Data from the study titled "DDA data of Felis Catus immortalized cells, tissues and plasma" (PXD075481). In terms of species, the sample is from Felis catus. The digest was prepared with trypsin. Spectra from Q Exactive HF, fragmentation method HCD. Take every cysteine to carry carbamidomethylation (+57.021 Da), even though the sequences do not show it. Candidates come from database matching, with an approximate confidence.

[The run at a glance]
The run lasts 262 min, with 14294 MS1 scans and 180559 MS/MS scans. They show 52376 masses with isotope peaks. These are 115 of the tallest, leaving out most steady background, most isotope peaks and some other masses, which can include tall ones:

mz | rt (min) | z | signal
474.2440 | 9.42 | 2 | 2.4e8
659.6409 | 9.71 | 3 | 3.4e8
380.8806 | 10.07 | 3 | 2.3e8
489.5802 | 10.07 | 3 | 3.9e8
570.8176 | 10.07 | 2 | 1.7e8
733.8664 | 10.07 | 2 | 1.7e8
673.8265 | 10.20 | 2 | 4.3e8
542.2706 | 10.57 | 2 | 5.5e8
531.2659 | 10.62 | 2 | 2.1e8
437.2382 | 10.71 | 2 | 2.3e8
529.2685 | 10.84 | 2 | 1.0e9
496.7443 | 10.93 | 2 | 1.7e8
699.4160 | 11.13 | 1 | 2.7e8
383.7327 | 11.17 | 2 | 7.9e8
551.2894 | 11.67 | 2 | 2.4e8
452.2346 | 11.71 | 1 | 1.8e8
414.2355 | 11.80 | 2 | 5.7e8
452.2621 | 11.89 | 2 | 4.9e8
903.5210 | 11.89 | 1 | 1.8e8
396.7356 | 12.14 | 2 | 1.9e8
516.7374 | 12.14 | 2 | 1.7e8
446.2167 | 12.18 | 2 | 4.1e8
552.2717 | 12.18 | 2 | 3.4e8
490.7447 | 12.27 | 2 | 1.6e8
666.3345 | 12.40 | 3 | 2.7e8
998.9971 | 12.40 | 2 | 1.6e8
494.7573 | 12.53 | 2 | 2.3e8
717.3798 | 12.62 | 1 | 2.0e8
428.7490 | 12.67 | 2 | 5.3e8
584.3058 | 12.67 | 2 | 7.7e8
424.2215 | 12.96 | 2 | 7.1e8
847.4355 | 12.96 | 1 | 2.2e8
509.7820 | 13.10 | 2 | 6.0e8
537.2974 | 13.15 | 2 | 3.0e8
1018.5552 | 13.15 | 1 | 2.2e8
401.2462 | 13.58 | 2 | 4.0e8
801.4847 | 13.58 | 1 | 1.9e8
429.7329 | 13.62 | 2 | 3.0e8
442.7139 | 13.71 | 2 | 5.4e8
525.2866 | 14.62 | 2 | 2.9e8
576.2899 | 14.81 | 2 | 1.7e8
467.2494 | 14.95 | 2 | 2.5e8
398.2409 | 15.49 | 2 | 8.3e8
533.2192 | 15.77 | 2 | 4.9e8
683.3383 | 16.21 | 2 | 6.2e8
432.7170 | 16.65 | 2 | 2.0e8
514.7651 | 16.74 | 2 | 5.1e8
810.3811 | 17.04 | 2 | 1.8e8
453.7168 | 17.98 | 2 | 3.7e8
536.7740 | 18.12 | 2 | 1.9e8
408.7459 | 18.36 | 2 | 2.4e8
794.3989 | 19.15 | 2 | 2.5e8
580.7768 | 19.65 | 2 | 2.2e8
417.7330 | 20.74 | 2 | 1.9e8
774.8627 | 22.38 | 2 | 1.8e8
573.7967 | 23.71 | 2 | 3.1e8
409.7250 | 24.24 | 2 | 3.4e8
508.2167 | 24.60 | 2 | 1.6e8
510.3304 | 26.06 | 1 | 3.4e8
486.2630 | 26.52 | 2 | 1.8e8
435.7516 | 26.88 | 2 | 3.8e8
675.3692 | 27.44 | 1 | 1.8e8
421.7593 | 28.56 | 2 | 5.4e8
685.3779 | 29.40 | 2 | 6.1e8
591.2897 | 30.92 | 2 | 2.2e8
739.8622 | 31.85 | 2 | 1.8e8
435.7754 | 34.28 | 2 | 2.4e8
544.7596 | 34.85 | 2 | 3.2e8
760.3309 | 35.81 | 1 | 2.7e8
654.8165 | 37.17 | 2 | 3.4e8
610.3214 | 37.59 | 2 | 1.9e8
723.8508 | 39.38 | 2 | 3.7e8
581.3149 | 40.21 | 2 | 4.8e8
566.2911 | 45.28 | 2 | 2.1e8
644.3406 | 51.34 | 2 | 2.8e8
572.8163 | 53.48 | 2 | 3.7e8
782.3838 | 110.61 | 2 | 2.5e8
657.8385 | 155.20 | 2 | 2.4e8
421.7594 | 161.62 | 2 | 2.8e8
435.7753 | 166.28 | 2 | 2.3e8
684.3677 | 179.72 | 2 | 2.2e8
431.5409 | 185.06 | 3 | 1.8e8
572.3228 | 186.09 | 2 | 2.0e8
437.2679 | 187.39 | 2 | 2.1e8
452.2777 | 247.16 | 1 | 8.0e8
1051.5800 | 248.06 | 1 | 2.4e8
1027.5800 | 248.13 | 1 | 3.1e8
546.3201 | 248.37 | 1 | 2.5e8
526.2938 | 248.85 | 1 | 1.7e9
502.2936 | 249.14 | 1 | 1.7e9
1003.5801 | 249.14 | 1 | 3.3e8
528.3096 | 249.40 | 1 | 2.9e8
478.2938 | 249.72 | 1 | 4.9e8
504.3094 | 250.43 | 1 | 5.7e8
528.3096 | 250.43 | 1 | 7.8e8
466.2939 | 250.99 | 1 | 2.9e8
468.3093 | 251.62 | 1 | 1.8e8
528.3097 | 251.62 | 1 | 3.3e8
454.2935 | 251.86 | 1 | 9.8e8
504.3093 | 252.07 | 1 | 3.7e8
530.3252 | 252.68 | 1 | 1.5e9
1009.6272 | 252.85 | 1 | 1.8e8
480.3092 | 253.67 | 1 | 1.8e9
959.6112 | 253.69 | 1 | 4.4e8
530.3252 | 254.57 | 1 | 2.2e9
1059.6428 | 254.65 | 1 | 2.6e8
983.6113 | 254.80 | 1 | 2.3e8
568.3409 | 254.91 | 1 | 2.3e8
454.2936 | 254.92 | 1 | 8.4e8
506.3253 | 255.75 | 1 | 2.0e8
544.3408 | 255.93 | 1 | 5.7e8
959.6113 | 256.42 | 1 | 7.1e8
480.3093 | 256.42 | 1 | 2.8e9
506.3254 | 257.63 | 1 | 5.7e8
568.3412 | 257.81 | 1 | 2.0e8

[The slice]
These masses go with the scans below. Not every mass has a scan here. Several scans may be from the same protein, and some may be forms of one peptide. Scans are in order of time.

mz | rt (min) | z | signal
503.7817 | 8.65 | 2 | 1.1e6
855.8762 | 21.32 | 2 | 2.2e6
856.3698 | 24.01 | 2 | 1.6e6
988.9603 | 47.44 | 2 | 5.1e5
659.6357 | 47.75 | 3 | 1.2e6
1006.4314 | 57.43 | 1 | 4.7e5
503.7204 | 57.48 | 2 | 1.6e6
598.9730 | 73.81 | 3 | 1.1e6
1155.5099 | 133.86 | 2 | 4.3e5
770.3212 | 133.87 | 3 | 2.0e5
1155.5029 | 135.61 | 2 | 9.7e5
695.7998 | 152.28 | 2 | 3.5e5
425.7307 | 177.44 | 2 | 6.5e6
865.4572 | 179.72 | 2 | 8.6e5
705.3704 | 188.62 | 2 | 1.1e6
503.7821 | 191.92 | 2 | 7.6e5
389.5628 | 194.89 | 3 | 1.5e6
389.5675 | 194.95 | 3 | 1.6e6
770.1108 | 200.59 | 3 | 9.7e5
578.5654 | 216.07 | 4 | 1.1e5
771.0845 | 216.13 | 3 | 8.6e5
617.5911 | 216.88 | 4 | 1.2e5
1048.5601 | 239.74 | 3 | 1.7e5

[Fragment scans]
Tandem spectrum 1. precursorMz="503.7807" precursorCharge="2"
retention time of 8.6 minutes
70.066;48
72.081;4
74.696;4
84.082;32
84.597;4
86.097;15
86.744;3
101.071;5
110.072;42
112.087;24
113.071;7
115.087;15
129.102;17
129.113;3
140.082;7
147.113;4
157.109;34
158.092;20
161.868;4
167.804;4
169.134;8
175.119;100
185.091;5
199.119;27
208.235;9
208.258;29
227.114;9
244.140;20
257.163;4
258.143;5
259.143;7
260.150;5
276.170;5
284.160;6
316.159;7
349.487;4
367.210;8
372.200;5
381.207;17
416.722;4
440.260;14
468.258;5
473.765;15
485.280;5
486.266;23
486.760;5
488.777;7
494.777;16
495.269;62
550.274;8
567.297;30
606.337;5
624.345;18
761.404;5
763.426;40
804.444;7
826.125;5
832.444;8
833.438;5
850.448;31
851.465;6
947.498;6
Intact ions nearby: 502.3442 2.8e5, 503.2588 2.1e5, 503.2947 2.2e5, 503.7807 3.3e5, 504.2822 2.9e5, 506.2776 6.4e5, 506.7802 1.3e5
Fragment matches: 175.119 is y1, 567.297 is y5, 763.426 is y7, 850.448 is y8, 244.140 is b2, 440.260 is b4, 624.345 is b6, 761.404 is b7, 381.207 is b7++, 832.444 is b8, 416.722 is b8++, 157.109 is y1-H2O, 158.092 is y1-NH3, 550.274 is y5-NH3, 833.438 is y8-NH3, 227.114 is b2-NH3, 606.337 is b6-H2O, 372.200 is b7-H2O++, 129.113 is a1, 804.444 is a8, 494.777 is precursor-H2O++, 495.269 is precursor-NH3++, 185.091 is internal-SP, 284.160 is internal-SPV, 70.066 is immonium P, 72.081 is immonium V, 110.072 is immonium H, 112.087 is immonium R-NH3
ID: RSPVPSHAR [99%]
Source protein: Myelin basic protein (MBP, A0ABI7VTS4)

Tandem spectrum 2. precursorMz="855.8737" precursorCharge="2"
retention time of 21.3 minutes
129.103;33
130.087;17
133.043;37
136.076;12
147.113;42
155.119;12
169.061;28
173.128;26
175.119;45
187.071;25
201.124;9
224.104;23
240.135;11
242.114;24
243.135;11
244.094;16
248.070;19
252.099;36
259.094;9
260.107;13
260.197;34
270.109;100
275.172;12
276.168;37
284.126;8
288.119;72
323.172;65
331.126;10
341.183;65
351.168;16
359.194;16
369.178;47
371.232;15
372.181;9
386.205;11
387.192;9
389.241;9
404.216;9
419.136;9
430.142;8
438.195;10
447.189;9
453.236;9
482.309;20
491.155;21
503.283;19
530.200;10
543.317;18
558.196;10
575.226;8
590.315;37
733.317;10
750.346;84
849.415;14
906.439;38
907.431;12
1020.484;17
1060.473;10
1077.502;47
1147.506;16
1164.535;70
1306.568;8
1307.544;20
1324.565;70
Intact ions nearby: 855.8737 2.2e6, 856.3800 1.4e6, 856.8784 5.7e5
Fragment matches: 147.113 is y1, 260.197 is y2, 389.241 is y3, 503.283 is y4, 590.315 is y5, 750.346 is y6, 849.415 is y7, 906.439 is y8, 1020.484 is y9, 1077.502 is y10, 1164.535 is y11, 1324.565 is y12, 187.071 is b2, 288.119 is b3, 387.192 is b4, 129.103 is y1-H2O, 130.087 is y1-NH3, 371.232 is y3-H2O, 733.317 is y6-NH3, 1060.473 is y10-NH3, 1147.506 is y11-NH3, 1307.544 is y12-NH3, 169.061 is b2-H2O, 270.109 is b3-H2O, 369.178 is b4-H2O, 359.194 is a4, 173.128 is internal-TV-CO, 201.124 is internal-TV, 243.135 is internal-EL, 244.094 is internal-NE, 248.070 is internal-CS, 260.107 is internal-VC, 331.126 is internal-SNE, 419.136 is internal-CSGN, 491.155 is internal-CSNE, 133.043 is immonium C(cam)
ID: EGTVCSGNGVCSNELK [99%]
Source protein: ADAM metallopeptidase domain 22 (ADAM22, A0ABI7WNS1)

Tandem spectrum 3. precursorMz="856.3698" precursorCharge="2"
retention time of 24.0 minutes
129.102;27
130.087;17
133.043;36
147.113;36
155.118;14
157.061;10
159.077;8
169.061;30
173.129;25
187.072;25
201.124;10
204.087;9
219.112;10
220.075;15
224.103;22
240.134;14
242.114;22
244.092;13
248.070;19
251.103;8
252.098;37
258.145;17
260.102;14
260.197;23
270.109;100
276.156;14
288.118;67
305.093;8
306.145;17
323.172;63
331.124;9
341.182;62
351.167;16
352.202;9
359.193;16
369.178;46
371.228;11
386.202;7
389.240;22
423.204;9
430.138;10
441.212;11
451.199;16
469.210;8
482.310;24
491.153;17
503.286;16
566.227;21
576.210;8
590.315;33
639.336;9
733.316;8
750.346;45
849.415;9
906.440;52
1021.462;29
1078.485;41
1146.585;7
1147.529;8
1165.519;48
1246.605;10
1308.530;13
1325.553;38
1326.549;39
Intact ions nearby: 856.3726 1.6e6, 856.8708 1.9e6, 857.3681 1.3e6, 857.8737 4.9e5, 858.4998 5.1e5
Compared with scan 2, the neutral mass is about 0.99 Da heavier. Shared peaks include that scan's y1, y2, y3, y4, y5, y6, y7 and y8. Moved by the same mass: that scan's y9 to 1021.462, y10 to 1078.485, y11 to 1165.519, y12 to 1325.553.
Fragment matches: 147.113 is y1, 260.197 is y2, 389.240 is y3, 503.286 is y4, 590.315 is y5, 750.346 is y6, 849.415 is y7, 906.440 is y8, 1021.462 is y9, 1078.485 is y10, 1165.519 is y11, 1325.553 is y12, 187.072 is b2, 288.118 is b3, 129.102 is y1-H2O, 130.087 is y1-NH3, 371.228 is y3-H2O, 733.316 is y6-NH3, 1308.530 is y12-NH3, 169.061 is b2-H2O, 270.109 is b3-H2O, 369.178 is b4-H2O, 159.077 is a2, 173.129 is internal-TV-CO, 201.124 is internal-TV, 220.075 is internal-CS-CO, 240.134 is internal-GTV-H2O, 244.092 is internal-NE, 248.070 is internal-CS, 258.145 is internal-GTV, 305.093 is internal-CSG, 331.124 is internal-SNE, 491.153 is internal-CSNE, 133.043 is immonium C(cam), 1326.549 is y12 M+1
ID: EGTVCSGN[Deamidated]GVCSNELK [99%]
Source protein: ADAM metallopeptidase domain 22 (ADAM22, A0ABI7WNS1)

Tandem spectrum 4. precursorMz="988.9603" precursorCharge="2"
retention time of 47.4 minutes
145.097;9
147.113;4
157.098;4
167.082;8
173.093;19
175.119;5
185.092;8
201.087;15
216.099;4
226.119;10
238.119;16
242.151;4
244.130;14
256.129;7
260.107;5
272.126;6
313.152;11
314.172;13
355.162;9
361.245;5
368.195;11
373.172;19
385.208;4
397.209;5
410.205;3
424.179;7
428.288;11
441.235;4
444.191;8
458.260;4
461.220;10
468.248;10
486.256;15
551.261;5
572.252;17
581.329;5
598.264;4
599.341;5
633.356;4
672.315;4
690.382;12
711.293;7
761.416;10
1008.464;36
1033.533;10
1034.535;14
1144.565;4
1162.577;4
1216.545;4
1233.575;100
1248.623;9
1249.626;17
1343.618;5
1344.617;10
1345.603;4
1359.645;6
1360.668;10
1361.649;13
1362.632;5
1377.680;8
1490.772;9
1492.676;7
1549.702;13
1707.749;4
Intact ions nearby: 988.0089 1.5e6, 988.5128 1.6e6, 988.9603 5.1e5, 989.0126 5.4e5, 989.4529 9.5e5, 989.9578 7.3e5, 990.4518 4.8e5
Fragment matches: 175.119 is y1, 551.261 is y5, 711.293 is y6, 1008.464 is y9, 1233.575 is y11, 1492.676 is y13, 1549.702 is y14, 173.093 is b2, 1216.545 is y11-NH3, 1343.618 is y12-H2O, 1344.617 is y12-NH3, 672.315 is y12-H2O++, 410.205 is b5-H2O, 598.264 is b7-H2O, 145.097 is a2, 242.151 is a3, 216.099 is internal-SAG, 238.119 is internal-APS-H2O, 256.129 is internal-APS, 260.107 is internal-AGM, 313.152 is internal-QPS, 444.191 is internal-PSAGM, 572.252 is internal-PSAGMQ
ID: TAPSAGMQPQPSLCSSAMR [99%]
Source protein: calcium/calmodulin-dependent protein kinase (CAMK2G, A0ABI7ZY29)
Apparently also in the isolation window: TAAELLQSQGSQAGGSQTLK/2 at m/z 988.00, with 147.113 is y1, 244.130 is b3, 361.245 is y3, 373.172 is b4, 486.256 is b5, 599.341 is b6, 633.356 is y6, 690.382 is y7, 761.416 is y8, 1033.533 is y11, 1248.623 is y13

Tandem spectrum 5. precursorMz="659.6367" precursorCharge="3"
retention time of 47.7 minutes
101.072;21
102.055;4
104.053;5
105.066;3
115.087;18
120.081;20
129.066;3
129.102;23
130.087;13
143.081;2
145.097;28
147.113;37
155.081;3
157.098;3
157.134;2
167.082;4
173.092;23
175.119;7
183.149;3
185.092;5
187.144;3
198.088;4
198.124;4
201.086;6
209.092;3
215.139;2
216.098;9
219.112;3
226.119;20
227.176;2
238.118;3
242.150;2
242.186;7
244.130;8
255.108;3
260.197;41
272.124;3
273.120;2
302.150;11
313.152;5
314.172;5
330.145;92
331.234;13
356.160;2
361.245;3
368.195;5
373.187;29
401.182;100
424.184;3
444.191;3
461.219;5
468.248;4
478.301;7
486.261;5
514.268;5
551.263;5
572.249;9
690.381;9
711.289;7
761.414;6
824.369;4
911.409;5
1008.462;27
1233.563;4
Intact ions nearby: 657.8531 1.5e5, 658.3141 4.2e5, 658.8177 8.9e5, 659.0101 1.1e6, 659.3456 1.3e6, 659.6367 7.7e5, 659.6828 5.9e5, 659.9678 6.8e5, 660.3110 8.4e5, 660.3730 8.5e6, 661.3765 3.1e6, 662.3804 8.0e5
Same neutral mass as scan 4, at another charge and at about the same time. The peaks in common include scan 4's b2, y1, y5, y6, y9 and y11.
Fragment matches: 175.119 is y1, 551.263 is y5, 711.289 is y6, 824.369 is y7, 911.409 is y8, 1008.462 is y9, 1233.563 is y11, 173.092 is b2, 155.081 is b2-H2O, 145.097 is a2, 242.150 is a3, 101.072 is immonium Q, 104.053 is immonium M
ID: TAPSAGMQPQPSLCSSAMR [90%]
Source protein: calcium/calmodulin-dependent protein kinase (CAMK2G, A0ABI7ZY29)

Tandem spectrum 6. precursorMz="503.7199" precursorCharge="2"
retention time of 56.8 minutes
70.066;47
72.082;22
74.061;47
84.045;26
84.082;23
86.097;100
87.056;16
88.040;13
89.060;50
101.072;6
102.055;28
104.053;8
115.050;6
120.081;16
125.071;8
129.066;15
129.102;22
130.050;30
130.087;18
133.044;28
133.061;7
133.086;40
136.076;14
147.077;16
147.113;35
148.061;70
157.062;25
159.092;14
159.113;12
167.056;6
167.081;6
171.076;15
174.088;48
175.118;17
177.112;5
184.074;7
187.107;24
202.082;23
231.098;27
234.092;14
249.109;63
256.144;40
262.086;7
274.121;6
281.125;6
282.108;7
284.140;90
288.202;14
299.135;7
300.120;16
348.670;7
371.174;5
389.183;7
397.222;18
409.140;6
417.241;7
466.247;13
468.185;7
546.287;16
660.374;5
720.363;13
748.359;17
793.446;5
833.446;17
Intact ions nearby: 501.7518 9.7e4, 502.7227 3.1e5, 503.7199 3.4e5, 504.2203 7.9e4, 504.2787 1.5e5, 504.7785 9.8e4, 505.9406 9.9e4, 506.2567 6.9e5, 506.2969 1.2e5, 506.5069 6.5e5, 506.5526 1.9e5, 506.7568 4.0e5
Fragment matches: 148.061 is y1, 249.109 is y2, 409.140 is y3, 202.082 is b2, 299.135 is b3, 130.050 is y1-H2O, 231.098 is y2-H2O, 184.074 is b2-H2O, 281.125 is b3-H2O, 282.108 is b3-NH3, 468.185 is b4-NH3, 87.056 is a1, 174.088 is a2, 371.174 is internal-SPW, 397.222 is internal-PWL, 70.066 is immonium P, 74.061 is immonium T, 84.045 is immonium E-H2O, 86.097 is immonium L/I, 102.055 is immonium E, 133.044 is immonium C(cam), 159.092 is immonium W
ID: NSPWLCTE [98%]
Source protein: Septin (SEPTIN11, A0ABI8A155)

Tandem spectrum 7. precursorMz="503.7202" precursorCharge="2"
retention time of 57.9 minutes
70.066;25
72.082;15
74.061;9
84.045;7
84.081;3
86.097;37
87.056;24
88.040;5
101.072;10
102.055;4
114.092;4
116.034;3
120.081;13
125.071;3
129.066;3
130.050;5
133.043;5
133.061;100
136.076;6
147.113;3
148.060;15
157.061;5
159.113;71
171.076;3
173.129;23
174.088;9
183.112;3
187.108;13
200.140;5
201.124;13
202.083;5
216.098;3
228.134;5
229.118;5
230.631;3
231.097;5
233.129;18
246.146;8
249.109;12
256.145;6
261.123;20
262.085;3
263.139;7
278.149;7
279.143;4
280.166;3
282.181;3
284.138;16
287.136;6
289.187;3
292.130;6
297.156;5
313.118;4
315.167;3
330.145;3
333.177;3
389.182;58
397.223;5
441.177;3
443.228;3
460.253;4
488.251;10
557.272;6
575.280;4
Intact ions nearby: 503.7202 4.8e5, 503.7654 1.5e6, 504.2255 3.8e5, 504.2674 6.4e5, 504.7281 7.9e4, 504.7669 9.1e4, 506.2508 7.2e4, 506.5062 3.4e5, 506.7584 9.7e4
Same precursor as scan 6. Recurring here: scan 6's b2, y1 and y2.
Fragment matches: 148.060 is y1, 249.109 is y2, 202.083 is b2, 130.050 is y1-H2O, 231.097 is y2-H2O, 87.056 is a1, 174.088 is a2, 70.066 is immonium P, 74.061 is immonium T, 84.045 is immonium E-H2O, 86.097 is immonium L/I, 102.055 is immonium E, 133.043 is immonium C(cam)
ID: NSPWLCTE [75%]
Source protein: Septin (SEPTIN11, A0ABI8A155), if the peptide is right

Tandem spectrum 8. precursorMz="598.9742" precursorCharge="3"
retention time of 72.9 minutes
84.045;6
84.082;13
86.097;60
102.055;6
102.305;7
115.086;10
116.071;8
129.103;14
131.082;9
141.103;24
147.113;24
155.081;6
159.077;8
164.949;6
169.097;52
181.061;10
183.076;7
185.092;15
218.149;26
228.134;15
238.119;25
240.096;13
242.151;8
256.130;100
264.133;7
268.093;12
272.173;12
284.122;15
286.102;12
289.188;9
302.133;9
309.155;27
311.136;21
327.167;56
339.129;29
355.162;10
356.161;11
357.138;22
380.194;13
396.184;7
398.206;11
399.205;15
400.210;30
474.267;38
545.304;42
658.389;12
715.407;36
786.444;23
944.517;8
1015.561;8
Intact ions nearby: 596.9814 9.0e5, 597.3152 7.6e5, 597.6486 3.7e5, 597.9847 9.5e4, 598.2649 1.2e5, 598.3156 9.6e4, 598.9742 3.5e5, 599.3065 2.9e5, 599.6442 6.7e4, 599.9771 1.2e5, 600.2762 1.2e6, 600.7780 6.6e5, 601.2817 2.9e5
Fragment matches: 147.113 is y1, 218.149 is y2, 289.188 is y3, 474.267 is y5, 545.304 is y6, 658.389 is y7, 715.407 is y8, 786.444 is y9, 944.517 is y11, 1015.561 is y12, 286.102 is b3, 357.138 is b4, 129.103 is y1-H2O, 181.061 is b2-H2O, 268.093 is b3-H2O, 339.129 is b4-H2O, 84.045 is a1, 238.119 is internal-SAP-H2O, 242.151 is internal-AGL, 256.130 is internal-SAP, 327.167 is internal-SAPA, 398.206 is internal-PAASA, 84.082 is immonium K-NH3, 86.097 is immonium L/I
ID: [Gln->pyro-Glu]-QSSAPASPAASAAGLAGQAAK [99%]
Source protein: calcium/calmodulin-dependent protein kinase (CAMK2G, A0ABI7ZY29)

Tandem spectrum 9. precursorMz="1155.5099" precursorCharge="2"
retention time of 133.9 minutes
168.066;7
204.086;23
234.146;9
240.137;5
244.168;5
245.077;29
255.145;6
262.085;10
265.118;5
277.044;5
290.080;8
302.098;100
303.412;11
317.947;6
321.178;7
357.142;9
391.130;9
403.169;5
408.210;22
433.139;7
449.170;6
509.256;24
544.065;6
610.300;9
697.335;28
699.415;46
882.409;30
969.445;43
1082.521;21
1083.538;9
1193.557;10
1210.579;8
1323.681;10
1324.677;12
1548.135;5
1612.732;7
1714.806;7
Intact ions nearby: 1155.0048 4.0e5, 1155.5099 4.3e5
Fragment matches: 234.146 is y2, 321.178 is y3, 408.210 is y4, 509.256 is y5, 610.300 is y6, 697.335 is y7, 882.409 is y9, 969.445 is y10, 1082.521 is y11, 1210.579 is y12, 1323.681 is y13, 1612.732 is y15, 245.077 is b2, 302.098 is b3, 433.139 is b4, 1193.557 is y12-NH3, 262.085 is internal-TC, 265.118 is internal-YT, 290.080 is internal-CE, 391.130 is internal-TCE, 1324.677 is y13 M+1
ID: DEGMYTCELQLSGQSTTSSSK as its M+1 isotope [99%]
Source protein: Thy-1 membrane glycoprotein (THY1, A0ABI7YUA5)

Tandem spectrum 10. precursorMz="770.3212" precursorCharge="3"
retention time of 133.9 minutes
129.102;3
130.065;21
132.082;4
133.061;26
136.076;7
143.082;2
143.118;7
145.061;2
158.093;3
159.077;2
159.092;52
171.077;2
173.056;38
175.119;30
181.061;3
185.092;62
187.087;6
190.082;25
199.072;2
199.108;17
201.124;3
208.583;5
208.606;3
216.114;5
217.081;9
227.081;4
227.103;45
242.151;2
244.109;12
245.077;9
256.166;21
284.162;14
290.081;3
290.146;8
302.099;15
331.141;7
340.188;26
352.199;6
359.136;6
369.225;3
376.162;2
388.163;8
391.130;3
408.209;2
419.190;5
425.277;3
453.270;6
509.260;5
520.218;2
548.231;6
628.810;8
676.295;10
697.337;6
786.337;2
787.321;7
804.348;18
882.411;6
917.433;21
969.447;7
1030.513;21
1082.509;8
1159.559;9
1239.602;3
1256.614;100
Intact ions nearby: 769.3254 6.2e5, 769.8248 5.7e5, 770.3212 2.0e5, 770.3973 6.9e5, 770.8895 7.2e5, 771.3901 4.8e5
Fragment matches: 408.209 is y4, 509.260 is y5, 697.337 is y7, 882.411 is y9, 969.447 is y10, 245.077 is b2, 302.099 is b3, 129.102 is y1-H2O, 217.081 is a2, 136.076 is immonium Y
ID: DEGMYTCELQLSGQSTTSSSK [65%]
Source protein: Thy-1 membrane glycoprotein (THY1, A0ABI7YUA5), if the peptide is right

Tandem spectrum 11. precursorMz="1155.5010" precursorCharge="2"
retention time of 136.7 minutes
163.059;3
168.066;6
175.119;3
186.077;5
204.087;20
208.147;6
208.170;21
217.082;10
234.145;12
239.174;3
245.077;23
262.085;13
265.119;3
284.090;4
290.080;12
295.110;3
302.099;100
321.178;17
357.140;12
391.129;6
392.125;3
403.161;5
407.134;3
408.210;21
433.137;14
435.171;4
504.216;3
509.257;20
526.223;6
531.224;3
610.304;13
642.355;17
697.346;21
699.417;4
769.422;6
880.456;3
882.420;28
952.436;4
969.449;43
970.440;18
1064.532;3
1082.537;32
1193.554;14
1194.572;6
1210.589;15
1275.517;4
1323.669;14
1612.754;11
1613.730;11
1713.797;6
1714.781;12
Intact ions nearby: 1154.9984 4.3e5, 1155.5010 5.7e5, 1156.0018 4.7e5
Fragment matches: 234.145 is y2, 321.178 is y3, 408.210 is y4, 509.257 is y5, 610.304 is y6, 697.346 is y7, 882.420 is y9, 969.449 is y10, 1082.537 is y11, 1210.589 is y12, 1323.669 is y13, 1612.754 is y15, 1713.797 is y16, 245.077 is b2, 302.099 is b3, 433.137 is b4, 1064.532 is y11-H2O, 1193.554 is y12-NH3, 284.090 is b3-H2O, 217.082 is a2, 262.085 is internal-TC, 265.119 is internal-YT, 290.080 is internal-CE, 295.110 is internal-MY, 391.129 is internal-TCE, 504.216 is internal-TCEL, 531.224 is internal-CELQ
ID: DEGMYTCELQLSGQSTTSSSK as its M+1 isotope [99%]
Source protein: Thy-1 membrane glycoprotein (THY1, A0ABI7YUA5)

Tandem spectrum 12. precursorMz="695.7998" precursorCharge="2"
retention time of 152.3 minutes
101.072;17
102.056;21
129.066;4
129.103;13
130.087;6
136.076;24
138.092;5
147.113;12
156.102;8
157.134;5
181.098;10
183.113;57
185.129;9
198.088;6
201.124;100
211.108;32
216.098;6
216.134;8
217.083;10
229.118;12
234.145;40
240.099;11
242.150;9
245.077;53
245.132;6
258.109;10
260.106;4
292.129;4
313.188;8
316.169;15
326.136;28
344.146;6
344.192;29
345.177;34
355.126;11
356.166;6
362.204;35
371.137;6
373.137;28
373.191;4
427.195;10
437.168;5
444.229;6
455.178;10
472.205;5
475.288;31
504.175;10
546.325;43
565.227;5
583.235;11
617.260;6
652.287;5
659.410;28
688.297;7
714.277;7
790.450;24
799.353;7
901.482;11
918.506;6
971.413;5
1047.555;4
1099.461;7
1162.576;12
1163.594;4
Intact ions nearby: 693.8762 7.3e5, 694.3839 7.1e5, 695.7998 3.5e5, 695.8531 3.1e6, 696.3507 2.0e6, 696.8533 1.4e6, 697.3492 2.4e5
Fragment matches: 652.287 is y5, 799.353 is y6, 971.413 is y8, 1099.461 is y9, 292.129 is b2, 101.072 is immonium Q, 136.076 is immonium Y
ID: YQQGDFGYCPR [55%]
Source protein: Casein kinase II subunit beta (A0ABI7ZHL7), if the peptide is right

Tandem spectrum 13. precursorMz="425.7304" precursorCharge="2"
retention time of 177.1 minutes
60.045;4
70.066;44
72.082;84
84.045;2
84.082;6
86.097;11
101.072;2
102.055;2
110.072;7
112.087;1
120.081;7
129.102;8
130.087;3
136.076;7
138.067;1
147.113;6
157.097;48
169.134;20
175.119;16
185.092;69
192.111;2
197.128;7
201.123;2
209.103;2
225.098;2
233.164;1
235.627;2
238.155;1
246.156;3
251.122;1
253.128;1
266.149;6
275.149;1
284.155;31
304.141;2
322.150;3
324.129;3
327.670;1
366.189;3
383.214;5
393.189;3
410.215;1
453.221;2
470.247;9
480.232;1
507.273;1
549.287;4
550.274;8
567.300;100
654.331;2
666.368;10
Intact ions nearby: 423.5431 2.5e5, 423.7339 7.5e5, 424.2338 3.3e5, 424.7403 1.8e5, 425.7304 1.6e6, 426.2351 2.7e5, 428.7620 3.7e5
Fragment matches: 175.119 is y1, 246.156 is y2, 383.214 is y3, 470.247 is y4, 235.627 is y4++, 567.300 is y5, 666.368 is y6, 185.092 is b2, 366.189 is y3-NH3, 453.221 is y4-NH3, 549.287 is y5-H2O, 550.274 is y5-NH3, 275.149 is y5-H2O++, 266.149 is b3-H2O, 60.045 is a1, 157.097 is a2, 169.134 is internal-PV-CO, 197.128 is internal-PV, 209.103 is internal-HA, 225.098 is internal-SH, 304.141 is internal-PSH-H2O, 322.150 is internal-PSH, 393.189 is internal-PSHA, 70.066 is immonium P, 72.082 is immonium V, 110.072 is immonium H, 112.087 is immonium R-NH3
ID: SPVPSHAR [99%]
Source protein: Myelin basic protein (MBP, A0ABI7VTS4)

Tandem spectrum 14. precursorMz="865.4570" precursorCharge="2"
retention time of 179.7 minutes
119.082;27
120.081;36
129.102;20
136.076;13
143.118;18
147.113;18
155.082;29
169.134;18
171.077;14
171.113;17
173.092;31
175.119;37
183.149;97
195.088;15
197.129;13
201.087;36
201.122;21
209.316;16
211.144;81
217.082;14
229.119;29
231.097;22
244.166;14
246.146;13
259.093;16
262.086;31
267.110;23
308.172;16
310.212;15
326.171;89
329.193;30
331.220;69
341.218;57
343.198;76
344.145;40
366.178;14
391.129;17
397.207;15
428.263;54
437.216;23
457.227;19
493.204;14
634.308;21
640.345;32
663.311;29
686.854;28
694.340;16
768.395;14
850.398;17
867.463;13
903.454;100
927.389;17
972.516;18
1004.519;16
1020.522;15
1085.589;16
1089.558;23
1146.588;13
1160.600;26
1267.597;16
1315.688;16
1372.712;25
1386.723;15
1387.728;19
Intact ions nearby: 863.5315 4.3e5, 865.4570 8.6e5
Fragment matches: 175.119 is y1, 903.454 is y9, 1089.558 is y11, 1160.600 is y12, 229.119 is b2, 344.145 is b3, 457.227 is b4, 201.122 is a2
ID: DLDLLASVPSPSSSVSR [90%]
Source protein: Arf-GAP domain-containing protein (SMAP2, A0ABI8ABZ7)

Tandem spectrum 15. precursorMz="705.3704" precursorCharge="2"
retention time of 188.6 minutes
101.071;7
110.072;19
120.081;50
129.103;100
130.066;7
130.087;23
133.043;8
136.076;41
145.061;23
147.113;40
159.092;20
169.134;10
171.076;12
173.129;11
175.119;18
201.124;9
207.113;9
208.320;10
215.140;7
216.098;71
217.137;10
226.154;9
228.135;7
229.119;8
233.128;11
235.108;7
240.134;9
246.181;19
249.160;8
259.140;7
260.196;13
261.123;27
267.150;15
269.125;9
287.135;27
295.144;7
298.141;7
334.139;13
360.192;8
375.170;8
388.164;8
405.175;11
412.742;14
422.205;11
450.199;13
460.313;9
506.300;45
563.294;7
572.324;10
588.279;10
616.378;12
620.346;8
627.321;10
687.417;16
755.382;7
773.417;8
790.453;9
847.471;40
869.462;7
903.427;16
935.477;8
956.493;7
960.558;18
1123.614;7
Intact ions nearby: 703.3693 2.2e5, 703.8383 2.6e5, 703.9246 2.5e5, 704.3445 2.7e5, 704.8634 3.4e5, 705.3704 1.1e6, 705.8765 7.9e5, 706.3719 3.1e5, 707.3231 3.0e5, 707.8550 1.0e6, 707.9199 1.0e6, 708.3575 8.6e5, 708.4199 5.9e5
Fragment matches: 147.113 is y1, 260.196 is y2, 460.313 is y4, 620.346 is y5, 790.453 is y7, 847.471 is y8, 960.558 is y9, 1123.614 is y10, 145.061 is b2, 216.098 is b3, 287.135 is b4, 450.199 is b5, 129.103 is y1-H2O, 130.087 is y1-NH3, 773.417 is y7-NH3, 269.125 is b4-H2O, 259.140 is a4, 422.205 is a5, 228.135 is internal-IGG, 388.164 is internal-GGIC, 133.043 is immonium C(cam), 136.076 is immonium Y
ID: SGAAYIGGICSLLK [99%]
Source protein: ADAM metallopeptidase domain 22 (ADAM22, A0ABI7WNS1)
Apparently also in the isolation window: KMDVGGLSDPYVK/2 at m/z 704.86, with 246.181 is y2, 375.170 is b3, 506.300 is y4, 588.279 is b6, 903.427 is b9

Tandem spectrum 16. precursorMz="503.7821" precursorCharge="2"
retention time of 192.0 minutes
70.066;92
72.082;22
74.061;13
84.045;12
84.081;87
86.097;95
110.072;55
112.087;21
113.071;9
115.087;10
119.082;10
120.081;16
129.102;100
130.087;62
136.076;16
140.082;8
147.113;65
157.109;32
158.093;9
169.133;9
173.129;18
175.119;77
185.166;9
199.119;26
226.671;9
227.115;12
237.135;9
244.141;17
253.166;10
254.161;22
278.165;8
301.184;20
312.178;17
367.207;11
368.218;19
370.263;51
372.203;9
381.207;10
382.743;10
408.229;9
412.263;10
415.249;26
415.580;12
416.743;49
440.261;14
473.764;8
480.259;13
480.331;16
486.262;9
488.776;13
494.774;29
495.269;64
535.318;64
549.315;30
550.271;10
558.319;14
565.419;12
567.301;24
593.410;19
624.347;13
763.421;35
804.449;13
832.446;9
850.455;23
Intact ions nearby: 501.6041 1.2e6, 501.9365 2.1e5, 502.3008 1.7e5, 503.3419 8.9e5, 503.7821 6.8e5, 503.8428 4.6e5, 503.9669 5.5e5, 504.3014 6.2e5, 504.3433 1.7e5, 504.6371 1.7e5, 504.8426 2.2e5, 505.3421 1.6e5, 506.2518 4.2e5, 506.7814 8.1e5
Same precursor as scan 1, but 183 min later. Recurring here: scan 1's b4, b6, b7++, b8, y1, y5, y7 and y8.
Fragment matches: 175.119 is y1, 567.301 is y5, 763.421 is y7, 850.455 is y8, 244.141 is b2, 440.261 is b4, 624.347 is b6, 381.207 is b7++, 832.446 is b8, 157.109 is y1-H2O, 158.093 is y1-NH3, 550.271 is y5-NH3, 227.115 is b2-NH3, 372.203 is b7-H2O++, 804.449 is a8, 494.774 is precursor-H2O++, 495.269 is precursor-NH3++, 70.066 is immonium P, 72.082 is immonium V, 110.072 is immonium H, 112.087 is immonium R-NH3
ID: RSPVPSHAR [99%]
Source protein: Myelin basic protein (MBP, A0ABI7VTS4)

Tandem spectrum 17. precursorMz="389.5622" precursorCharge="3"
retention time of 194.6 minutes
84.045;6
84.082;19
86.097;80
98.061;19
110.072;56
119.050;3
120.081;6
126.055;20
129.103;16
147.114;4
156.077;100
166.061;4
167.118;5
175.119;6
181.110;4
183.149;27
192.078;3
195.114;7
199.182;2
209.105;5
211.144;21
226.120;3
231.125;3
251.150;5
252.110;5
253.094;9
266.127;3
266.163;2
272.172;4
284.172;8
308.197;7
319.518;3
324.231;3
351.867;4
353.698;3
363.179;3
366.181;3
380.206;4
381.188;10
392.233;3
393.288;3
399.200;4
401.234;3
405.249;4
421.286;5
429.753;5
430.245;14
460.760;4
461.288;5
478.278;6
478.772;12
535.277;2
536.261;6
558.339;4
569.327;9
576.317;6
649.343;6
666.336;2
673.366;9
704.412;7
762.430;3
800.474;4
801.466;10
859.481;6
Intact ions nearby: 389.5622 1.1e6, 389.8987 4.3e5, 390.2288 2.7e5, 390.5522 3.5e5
Fragment matches: 156.077 is y1, 284.172 is y2, 399.200 is y3, 536.261 is y4, 649.343 is y5, 762.430 is y6, 859.481 is y7, 430.245 is y7++, 478.772 is y8++, 319.518 is y8+++, 351.867 is y9+++, 211.144 is b2, 308.197 is b3, 405.249 is b4, 266.163 is y2-H2O, 381.188 is y3-H2O, 183.149 is a2, 167.118 is internal-PP-CO, 195.114 is internal-PP, 251.150 is internal-IH, 253.094 is internal-HN[Deamidated], 324.231 is internal-PLI, 366.181 is internal-IHN[Deamidated], 461.288 is internal-PLIH, 558.339 is internal-PPLIH, 576.317 is internal-PLIHN[Deamidated], 673.366 is internal-PPLIHN[Deamidated], 704.412 is internal-PLIHN[Deamidated]K, 84.082 is immonium K-NH3, 86.097 is immonium L/I, 110.072 is immonium H
ID: IPPPLIHN[Deamidated]KH [98%]
Source protein: Creatine kinase U-type, mitochondrial (CKMT1B, A0ABI8ACG5)

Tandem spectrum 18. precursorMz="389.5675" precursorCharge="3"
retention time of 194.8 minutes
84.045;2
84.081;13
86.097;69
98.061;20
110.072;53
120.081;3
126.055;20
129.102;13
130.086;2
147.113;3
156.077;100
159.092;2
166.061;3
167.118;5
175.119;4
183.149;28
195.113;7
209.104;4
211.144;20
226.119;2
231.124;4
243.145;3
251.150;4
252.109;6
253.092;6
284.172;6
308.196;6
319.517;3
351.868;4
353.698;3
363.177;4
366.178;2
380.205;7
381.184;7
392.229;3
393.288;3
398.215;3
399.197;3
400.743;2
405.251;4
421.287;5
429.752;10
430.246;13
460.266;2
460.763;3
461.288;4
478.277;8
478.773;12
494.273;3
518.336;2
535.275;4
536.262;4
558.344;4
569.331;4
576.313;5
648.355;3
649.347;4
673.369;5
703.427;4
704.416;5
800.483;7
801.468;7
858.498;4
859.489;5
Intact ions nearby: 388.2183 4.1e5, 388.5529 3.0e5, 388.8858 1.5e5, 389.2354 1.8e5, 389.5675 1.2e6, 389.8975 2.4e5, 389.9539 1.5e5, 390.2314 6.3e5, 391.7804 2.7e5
Fragment matches: 156.077 is y1, 284.172 is y2, 398.215 is y3, 535.275 is y4, 648.355 is y5, 858.498 is y7, 429.752 is y7++, 478.277 is y8++, 211.144 is b2, 308.196 is b3, 405.251 is b4, 518.336 is b5, 380.205 is y3-H2O, 381.184 is y3-NH3, 183.149 is a2, 167.118 is internal-PP-CO, 195.113 is internal-PP, 243.145 is internal-NK, 251.150 is internal-IH, 252.109 is internal-HN, 461.288 is internal-PLIH, 558.344 is internal-PPLIH, 703.427 is internal-PLIHNK, 84.081 is immonium K-NH3, 86.097 is immonium L/I, 110.072 is immonium H
ID: IPPPLIHNKH as its M+1 isotope [99%]
Source protein: Creatine kinase U-type, mitochondrial (CKMT1B, A0ABI8ACG5)

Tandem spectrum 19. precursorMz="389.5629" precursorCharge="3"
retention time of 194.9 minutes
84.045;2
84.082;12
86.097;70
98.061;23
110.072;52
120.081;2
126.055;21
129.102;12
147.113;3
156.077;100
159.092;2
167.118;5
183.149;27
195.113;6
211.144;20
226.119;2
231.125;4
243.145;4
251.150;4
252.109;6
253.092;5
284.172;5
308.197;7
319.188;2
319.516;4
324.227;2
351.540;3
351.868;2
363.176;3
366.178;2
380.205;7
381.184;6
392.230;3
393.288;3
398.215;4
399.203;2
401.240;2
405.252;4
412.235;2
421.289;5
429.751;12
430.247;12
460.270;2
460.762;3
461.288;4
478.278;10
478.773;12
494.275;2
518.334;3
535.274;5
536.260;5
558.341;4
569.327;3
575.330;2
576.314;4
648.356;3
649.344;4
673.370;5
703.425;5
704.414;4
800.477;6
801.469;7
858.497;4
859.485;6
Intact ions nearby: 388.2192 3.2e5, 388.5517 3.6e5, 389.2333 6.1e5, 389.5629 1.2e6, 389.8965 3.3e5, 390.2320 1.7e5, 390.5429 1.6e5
Fragment matches: 156.077 is y1, 284.172 is y2, 398.215 is y3, 535.274 is y4, 648.356 is y5, 858.497 is y7, 429.751 is y7++, 478.278 is y8++, 319.188 is y8+++, 351.540 is y9+++, 211.144 is b2, 308.197 is b3, 405.252 is b4, 518.334 is b5, 380.205 is y3-H2O, 381.184 is y3-NH3, 183.149 is a2, 167.118 is internal-PP-CO, 195.113 is internal-PP, 243.145 is internal-NK, 251.150 is internal-IH, 252.109 is internal-HN, 324.227 is internal-PLI, 461.288 is internal-PLIH, 558.341 is internal-PPLIH, 575.330 is internal-PLIHN, 703.425 is internal-PLIHNK, 84.082 is immonium K-NH3, 86.097 is immonium L/I, 110.072 is immonium H
ID: IPPPLIHNKH as its M+1 isotope [45%]; else IPPPLIHN[Deamidated]KH [40%]
Source protein: Creatine kinase U-type, mitochondrial (CKMT1B, A0ABI8ACG5), if the peptide is right

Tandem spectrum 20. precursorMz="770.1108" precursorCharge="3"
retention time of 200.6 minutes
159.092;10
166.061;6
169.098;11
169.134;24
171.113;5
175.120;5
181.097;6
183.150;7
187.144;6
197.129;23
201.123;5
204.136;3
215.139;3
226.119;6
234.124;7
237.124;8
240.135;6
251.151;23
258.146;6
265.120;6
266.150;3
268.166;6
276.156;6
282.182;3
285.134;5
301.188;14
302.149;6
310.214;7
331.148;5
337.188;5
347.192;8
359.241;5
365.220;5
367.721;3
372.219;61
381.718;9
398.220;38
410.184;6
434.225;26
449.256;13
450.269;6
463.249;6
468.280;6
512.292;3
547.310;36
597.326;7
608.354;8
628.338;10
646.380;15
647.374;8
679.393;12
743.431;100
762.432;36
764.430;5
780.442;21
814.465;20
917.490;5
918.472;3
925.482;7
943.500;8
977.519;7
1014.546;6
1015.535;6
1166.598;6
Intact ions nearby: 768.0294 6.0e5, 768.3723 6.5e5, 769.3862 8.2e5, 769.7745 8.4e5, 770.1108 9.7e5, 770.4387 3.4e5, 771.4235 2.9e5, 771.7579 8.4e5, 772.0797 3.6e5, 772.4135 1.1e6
Fragment matches: none
ID: none found

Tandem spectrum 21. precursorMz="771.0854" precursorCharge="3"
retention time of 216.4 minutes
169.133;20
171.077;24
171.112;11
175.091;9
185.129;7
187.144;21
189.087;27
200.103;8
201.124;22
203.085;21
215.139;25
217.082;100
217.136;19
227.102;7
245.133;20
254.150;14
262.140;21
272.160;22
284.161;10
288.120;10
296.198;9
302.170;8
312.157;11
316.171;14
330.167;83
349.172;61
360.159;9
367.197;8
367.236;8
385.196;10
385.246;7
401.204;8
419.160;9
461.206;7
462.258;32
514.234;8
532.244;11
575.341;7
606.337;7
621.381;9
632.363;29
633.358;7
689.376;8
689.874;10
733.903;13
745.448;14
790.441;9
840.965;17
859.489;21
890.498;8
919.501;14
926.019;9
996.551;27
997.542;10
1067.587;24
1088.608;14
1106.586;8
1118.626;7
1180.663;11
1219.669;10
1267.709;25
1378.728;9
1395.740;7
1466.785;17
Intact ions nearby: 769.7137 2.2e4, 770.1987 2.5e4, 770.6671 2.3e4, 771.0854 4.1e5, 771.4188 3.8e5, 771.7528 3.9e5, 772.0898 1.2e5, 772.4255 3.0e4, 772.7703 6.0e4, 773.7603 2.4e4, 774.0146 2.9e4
Fragment matches: 262.140 is y2, 349.172 is y3, 175.091 is y3++, 462.258 is y4, 575.341 is y5, 632.363 is y6, 745.448 is y7, 859.489 is y8, 996.551 is y9, 1067.587 is y10, 1180.663 is y11, 1267.709 is y12, 1466.785 is y14, 733.903 is y14++, 790.441 is y15++, 840.965 is y16++, 890.498 is y17++, 926.019 is y18++, 217.082 is b2, 330.167 is b3, 461.206 is b4, 532.244 is b5, 1378.728 is y13-NH3, 689.376 is y13-H2O++, 689.874 is y13-NH3++, 312.157 is b3-H2O, 514.234 is b5-H2O, 189.087 is a2, 302.170 is a3, 171.112 is internal-AV, 185.129 is internal-LA, 187.144 is internal-TL-CO, 200.103 is internal-AQ, 201.124 is internal-VT, 203.085 is internal-MA, 215.139 is internal-TL, 217.136 is internal-LM-CO, 245.133 is internal-LM, 254.150 is internal-AVT-H2O, 272.160 is internal-AVT, 316.171 is internal-LMA, 360.159 is internal-DLM, 385.246 is internal-AVTL
ID: TDLMAVTLAQSLAHNIGIISDK [99%]
Source protein: ADAM metallopeptidase domain 22 (ADAM22, A0ABI7WNS1)

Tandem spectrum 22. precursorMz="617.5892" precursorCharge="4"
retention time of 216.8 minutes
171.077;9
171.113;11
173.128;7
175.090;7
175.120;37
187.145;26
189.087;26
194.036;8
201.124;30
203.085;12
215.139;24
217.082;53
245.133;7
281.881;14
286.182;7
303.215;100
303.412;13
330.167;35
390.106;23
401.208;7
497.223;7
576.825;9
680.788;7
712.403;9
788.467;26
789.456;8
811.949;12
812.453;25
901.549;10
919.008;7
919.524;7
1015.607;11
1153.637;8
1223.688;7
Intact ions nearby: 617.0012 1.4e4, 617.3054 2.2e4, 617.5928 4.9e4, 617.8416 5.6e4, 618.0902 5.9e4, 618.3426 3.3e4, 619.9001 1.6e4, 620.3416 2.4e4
Compared with scan 21, the neutral mass is about 156.09 Da heavier. Recurring here: that scan's b2 and b3. Shifted by that mass, divided by the ion's charge: scan 21's y6 to 788.467 (y7 here), y7 to 901.549 (y8 here), y10 to 1223.688 (y11 here), y14++ to 811.949 (y15++ here), y16++ to 919.008 (y17++ here).
Fragment matches: 175.120 is y1, 303.215 is y2, 788.467 is y7, 901.549 is y8, 1015.607 is y9, 576.825 is y10++, 1223.688 is y11, 712.403 is y13++, 811.949 is y15++, 919.008 is y17++, 217.082 is b2, 330.167 is b3, 286.182 is y2-NH3, 401.208 is y3-NH3, 189.087 is a2, 171.113 is internal-AV, 173.128 is internal-VT-CO, 175.090 is internal-MA-CO, 187.145 is internal-TL-CO, 201.124 is internal-VT, 203.085 is internal-MA, 215.139 is internal-TL, 245.133 is internal-LM
ID: TDLMAVTLAQSLAHNIGIISDKR [99%]
Source protein: ADAM metallopeptidase domain 22 (ADAM22, A0ABI7WNS1)

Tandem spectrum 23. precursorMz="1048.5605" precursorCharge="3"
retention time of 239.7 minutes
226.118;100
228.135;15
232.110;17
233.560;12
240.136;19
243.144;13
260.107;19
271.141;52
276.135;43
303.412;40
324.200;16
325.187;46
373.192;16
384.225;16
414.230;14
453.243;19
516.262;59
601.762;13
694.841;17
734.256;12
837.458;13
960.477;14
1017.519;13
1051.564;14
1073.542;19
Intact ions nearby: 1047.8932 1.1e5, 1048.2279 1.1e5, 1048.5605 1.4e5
Fragment matches: none
ID: unassigned

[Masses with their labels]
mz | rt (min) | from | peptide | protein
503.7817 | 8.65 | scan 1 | RSPVPSHAR | MBP
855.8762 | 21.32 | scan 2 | EGTVCSGNGVCSNELK | ADAM22
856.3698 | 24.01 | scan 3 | EGTVCSGN[Deamidated]GVCSNELK | ADAM22
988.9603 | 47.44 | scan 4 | TAPSAGMQPQPSLCSSAMR | CAMK2G
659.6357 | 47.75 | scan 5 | TAPSAGMQPQPSLCSSAMR | CAMK2G
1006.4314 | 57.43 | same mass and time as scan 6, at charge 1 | NSPWLCTE | SEPTIN11
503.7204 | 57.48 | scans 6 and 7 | NSPWLCTE | SEPTIN11
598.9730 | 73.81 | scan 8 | [Gln->pyro-Glu]-QSSAPASPAASAAGLAGQAAK | CAMK2G
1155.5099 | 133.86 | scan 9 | DEGMYTCELQLSGQSTTSSSK as its M+1 isotope | THY1
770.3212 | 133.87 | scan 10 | DEGMYTCELQLSGQSTTSSSK (uncertain) | THY1, if the peptide is right
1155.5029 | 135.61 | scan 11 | DEGMYTCELQLSGQSTTSSSK as its M+1 isotope | THY1
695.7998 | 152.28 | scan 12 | YQQGDFGYCPR (uncertain) | Casein kinase II subunit beta (A0ABI7ZHL7), if the peptide is right
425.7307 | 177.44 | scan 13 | SPVPSHAR | MBP
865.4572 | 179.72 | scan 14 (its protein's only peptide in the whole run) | DLDLLASVPSPSSSVSR | SMAP2 (rests on one peptide)
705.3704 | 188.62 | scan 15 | SGAAYIGGICSLLK | ADAM22
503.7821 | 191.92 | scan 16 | RSPVPSHAR | MBP
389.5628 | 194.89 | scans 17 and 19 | IPPPLIHN[Deamidated]KH | CKMT1B
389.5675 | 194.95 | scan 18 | IPPPLIHNKH as its M+1 isotope | CKMT1B
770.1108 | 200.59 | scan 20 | unassigned | -
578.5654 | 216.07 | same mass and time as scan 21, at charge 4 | TDLMAVTLAQSLAHNIGIISDK | ADAM22
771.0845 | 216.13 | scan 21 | TDLMAVTLAQSLAHNIGIISDK | ADAM22
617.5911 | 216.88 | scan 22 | TDLMAVTLAQSLAHNIGIISDKR | ADAM22
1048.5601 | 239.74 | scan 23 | unassigned | -

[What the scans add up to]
- Scans 1, 13 and 16: 2 peptides of Myelin basic protein (MBP, A0ABI7VTS4). These scans cover residues 361-369 of its 507 residues.
- Scans 2, 3, 15, 21 and 22: 4 peptides of ADAM metallopeptidase domain 22 (ADAM22, A0ABI7WNS1). These scans cover residues 340-353, 363-385 and 684-699 of its 989 residues.
- Scans 4, 5 and 8: 2 peptides of calcium/calmodulin-dependent protein kinase (CAMK2G, A0ABI7ZY29). These scans cover residues 319-339 and 404-422 of its 554 residues.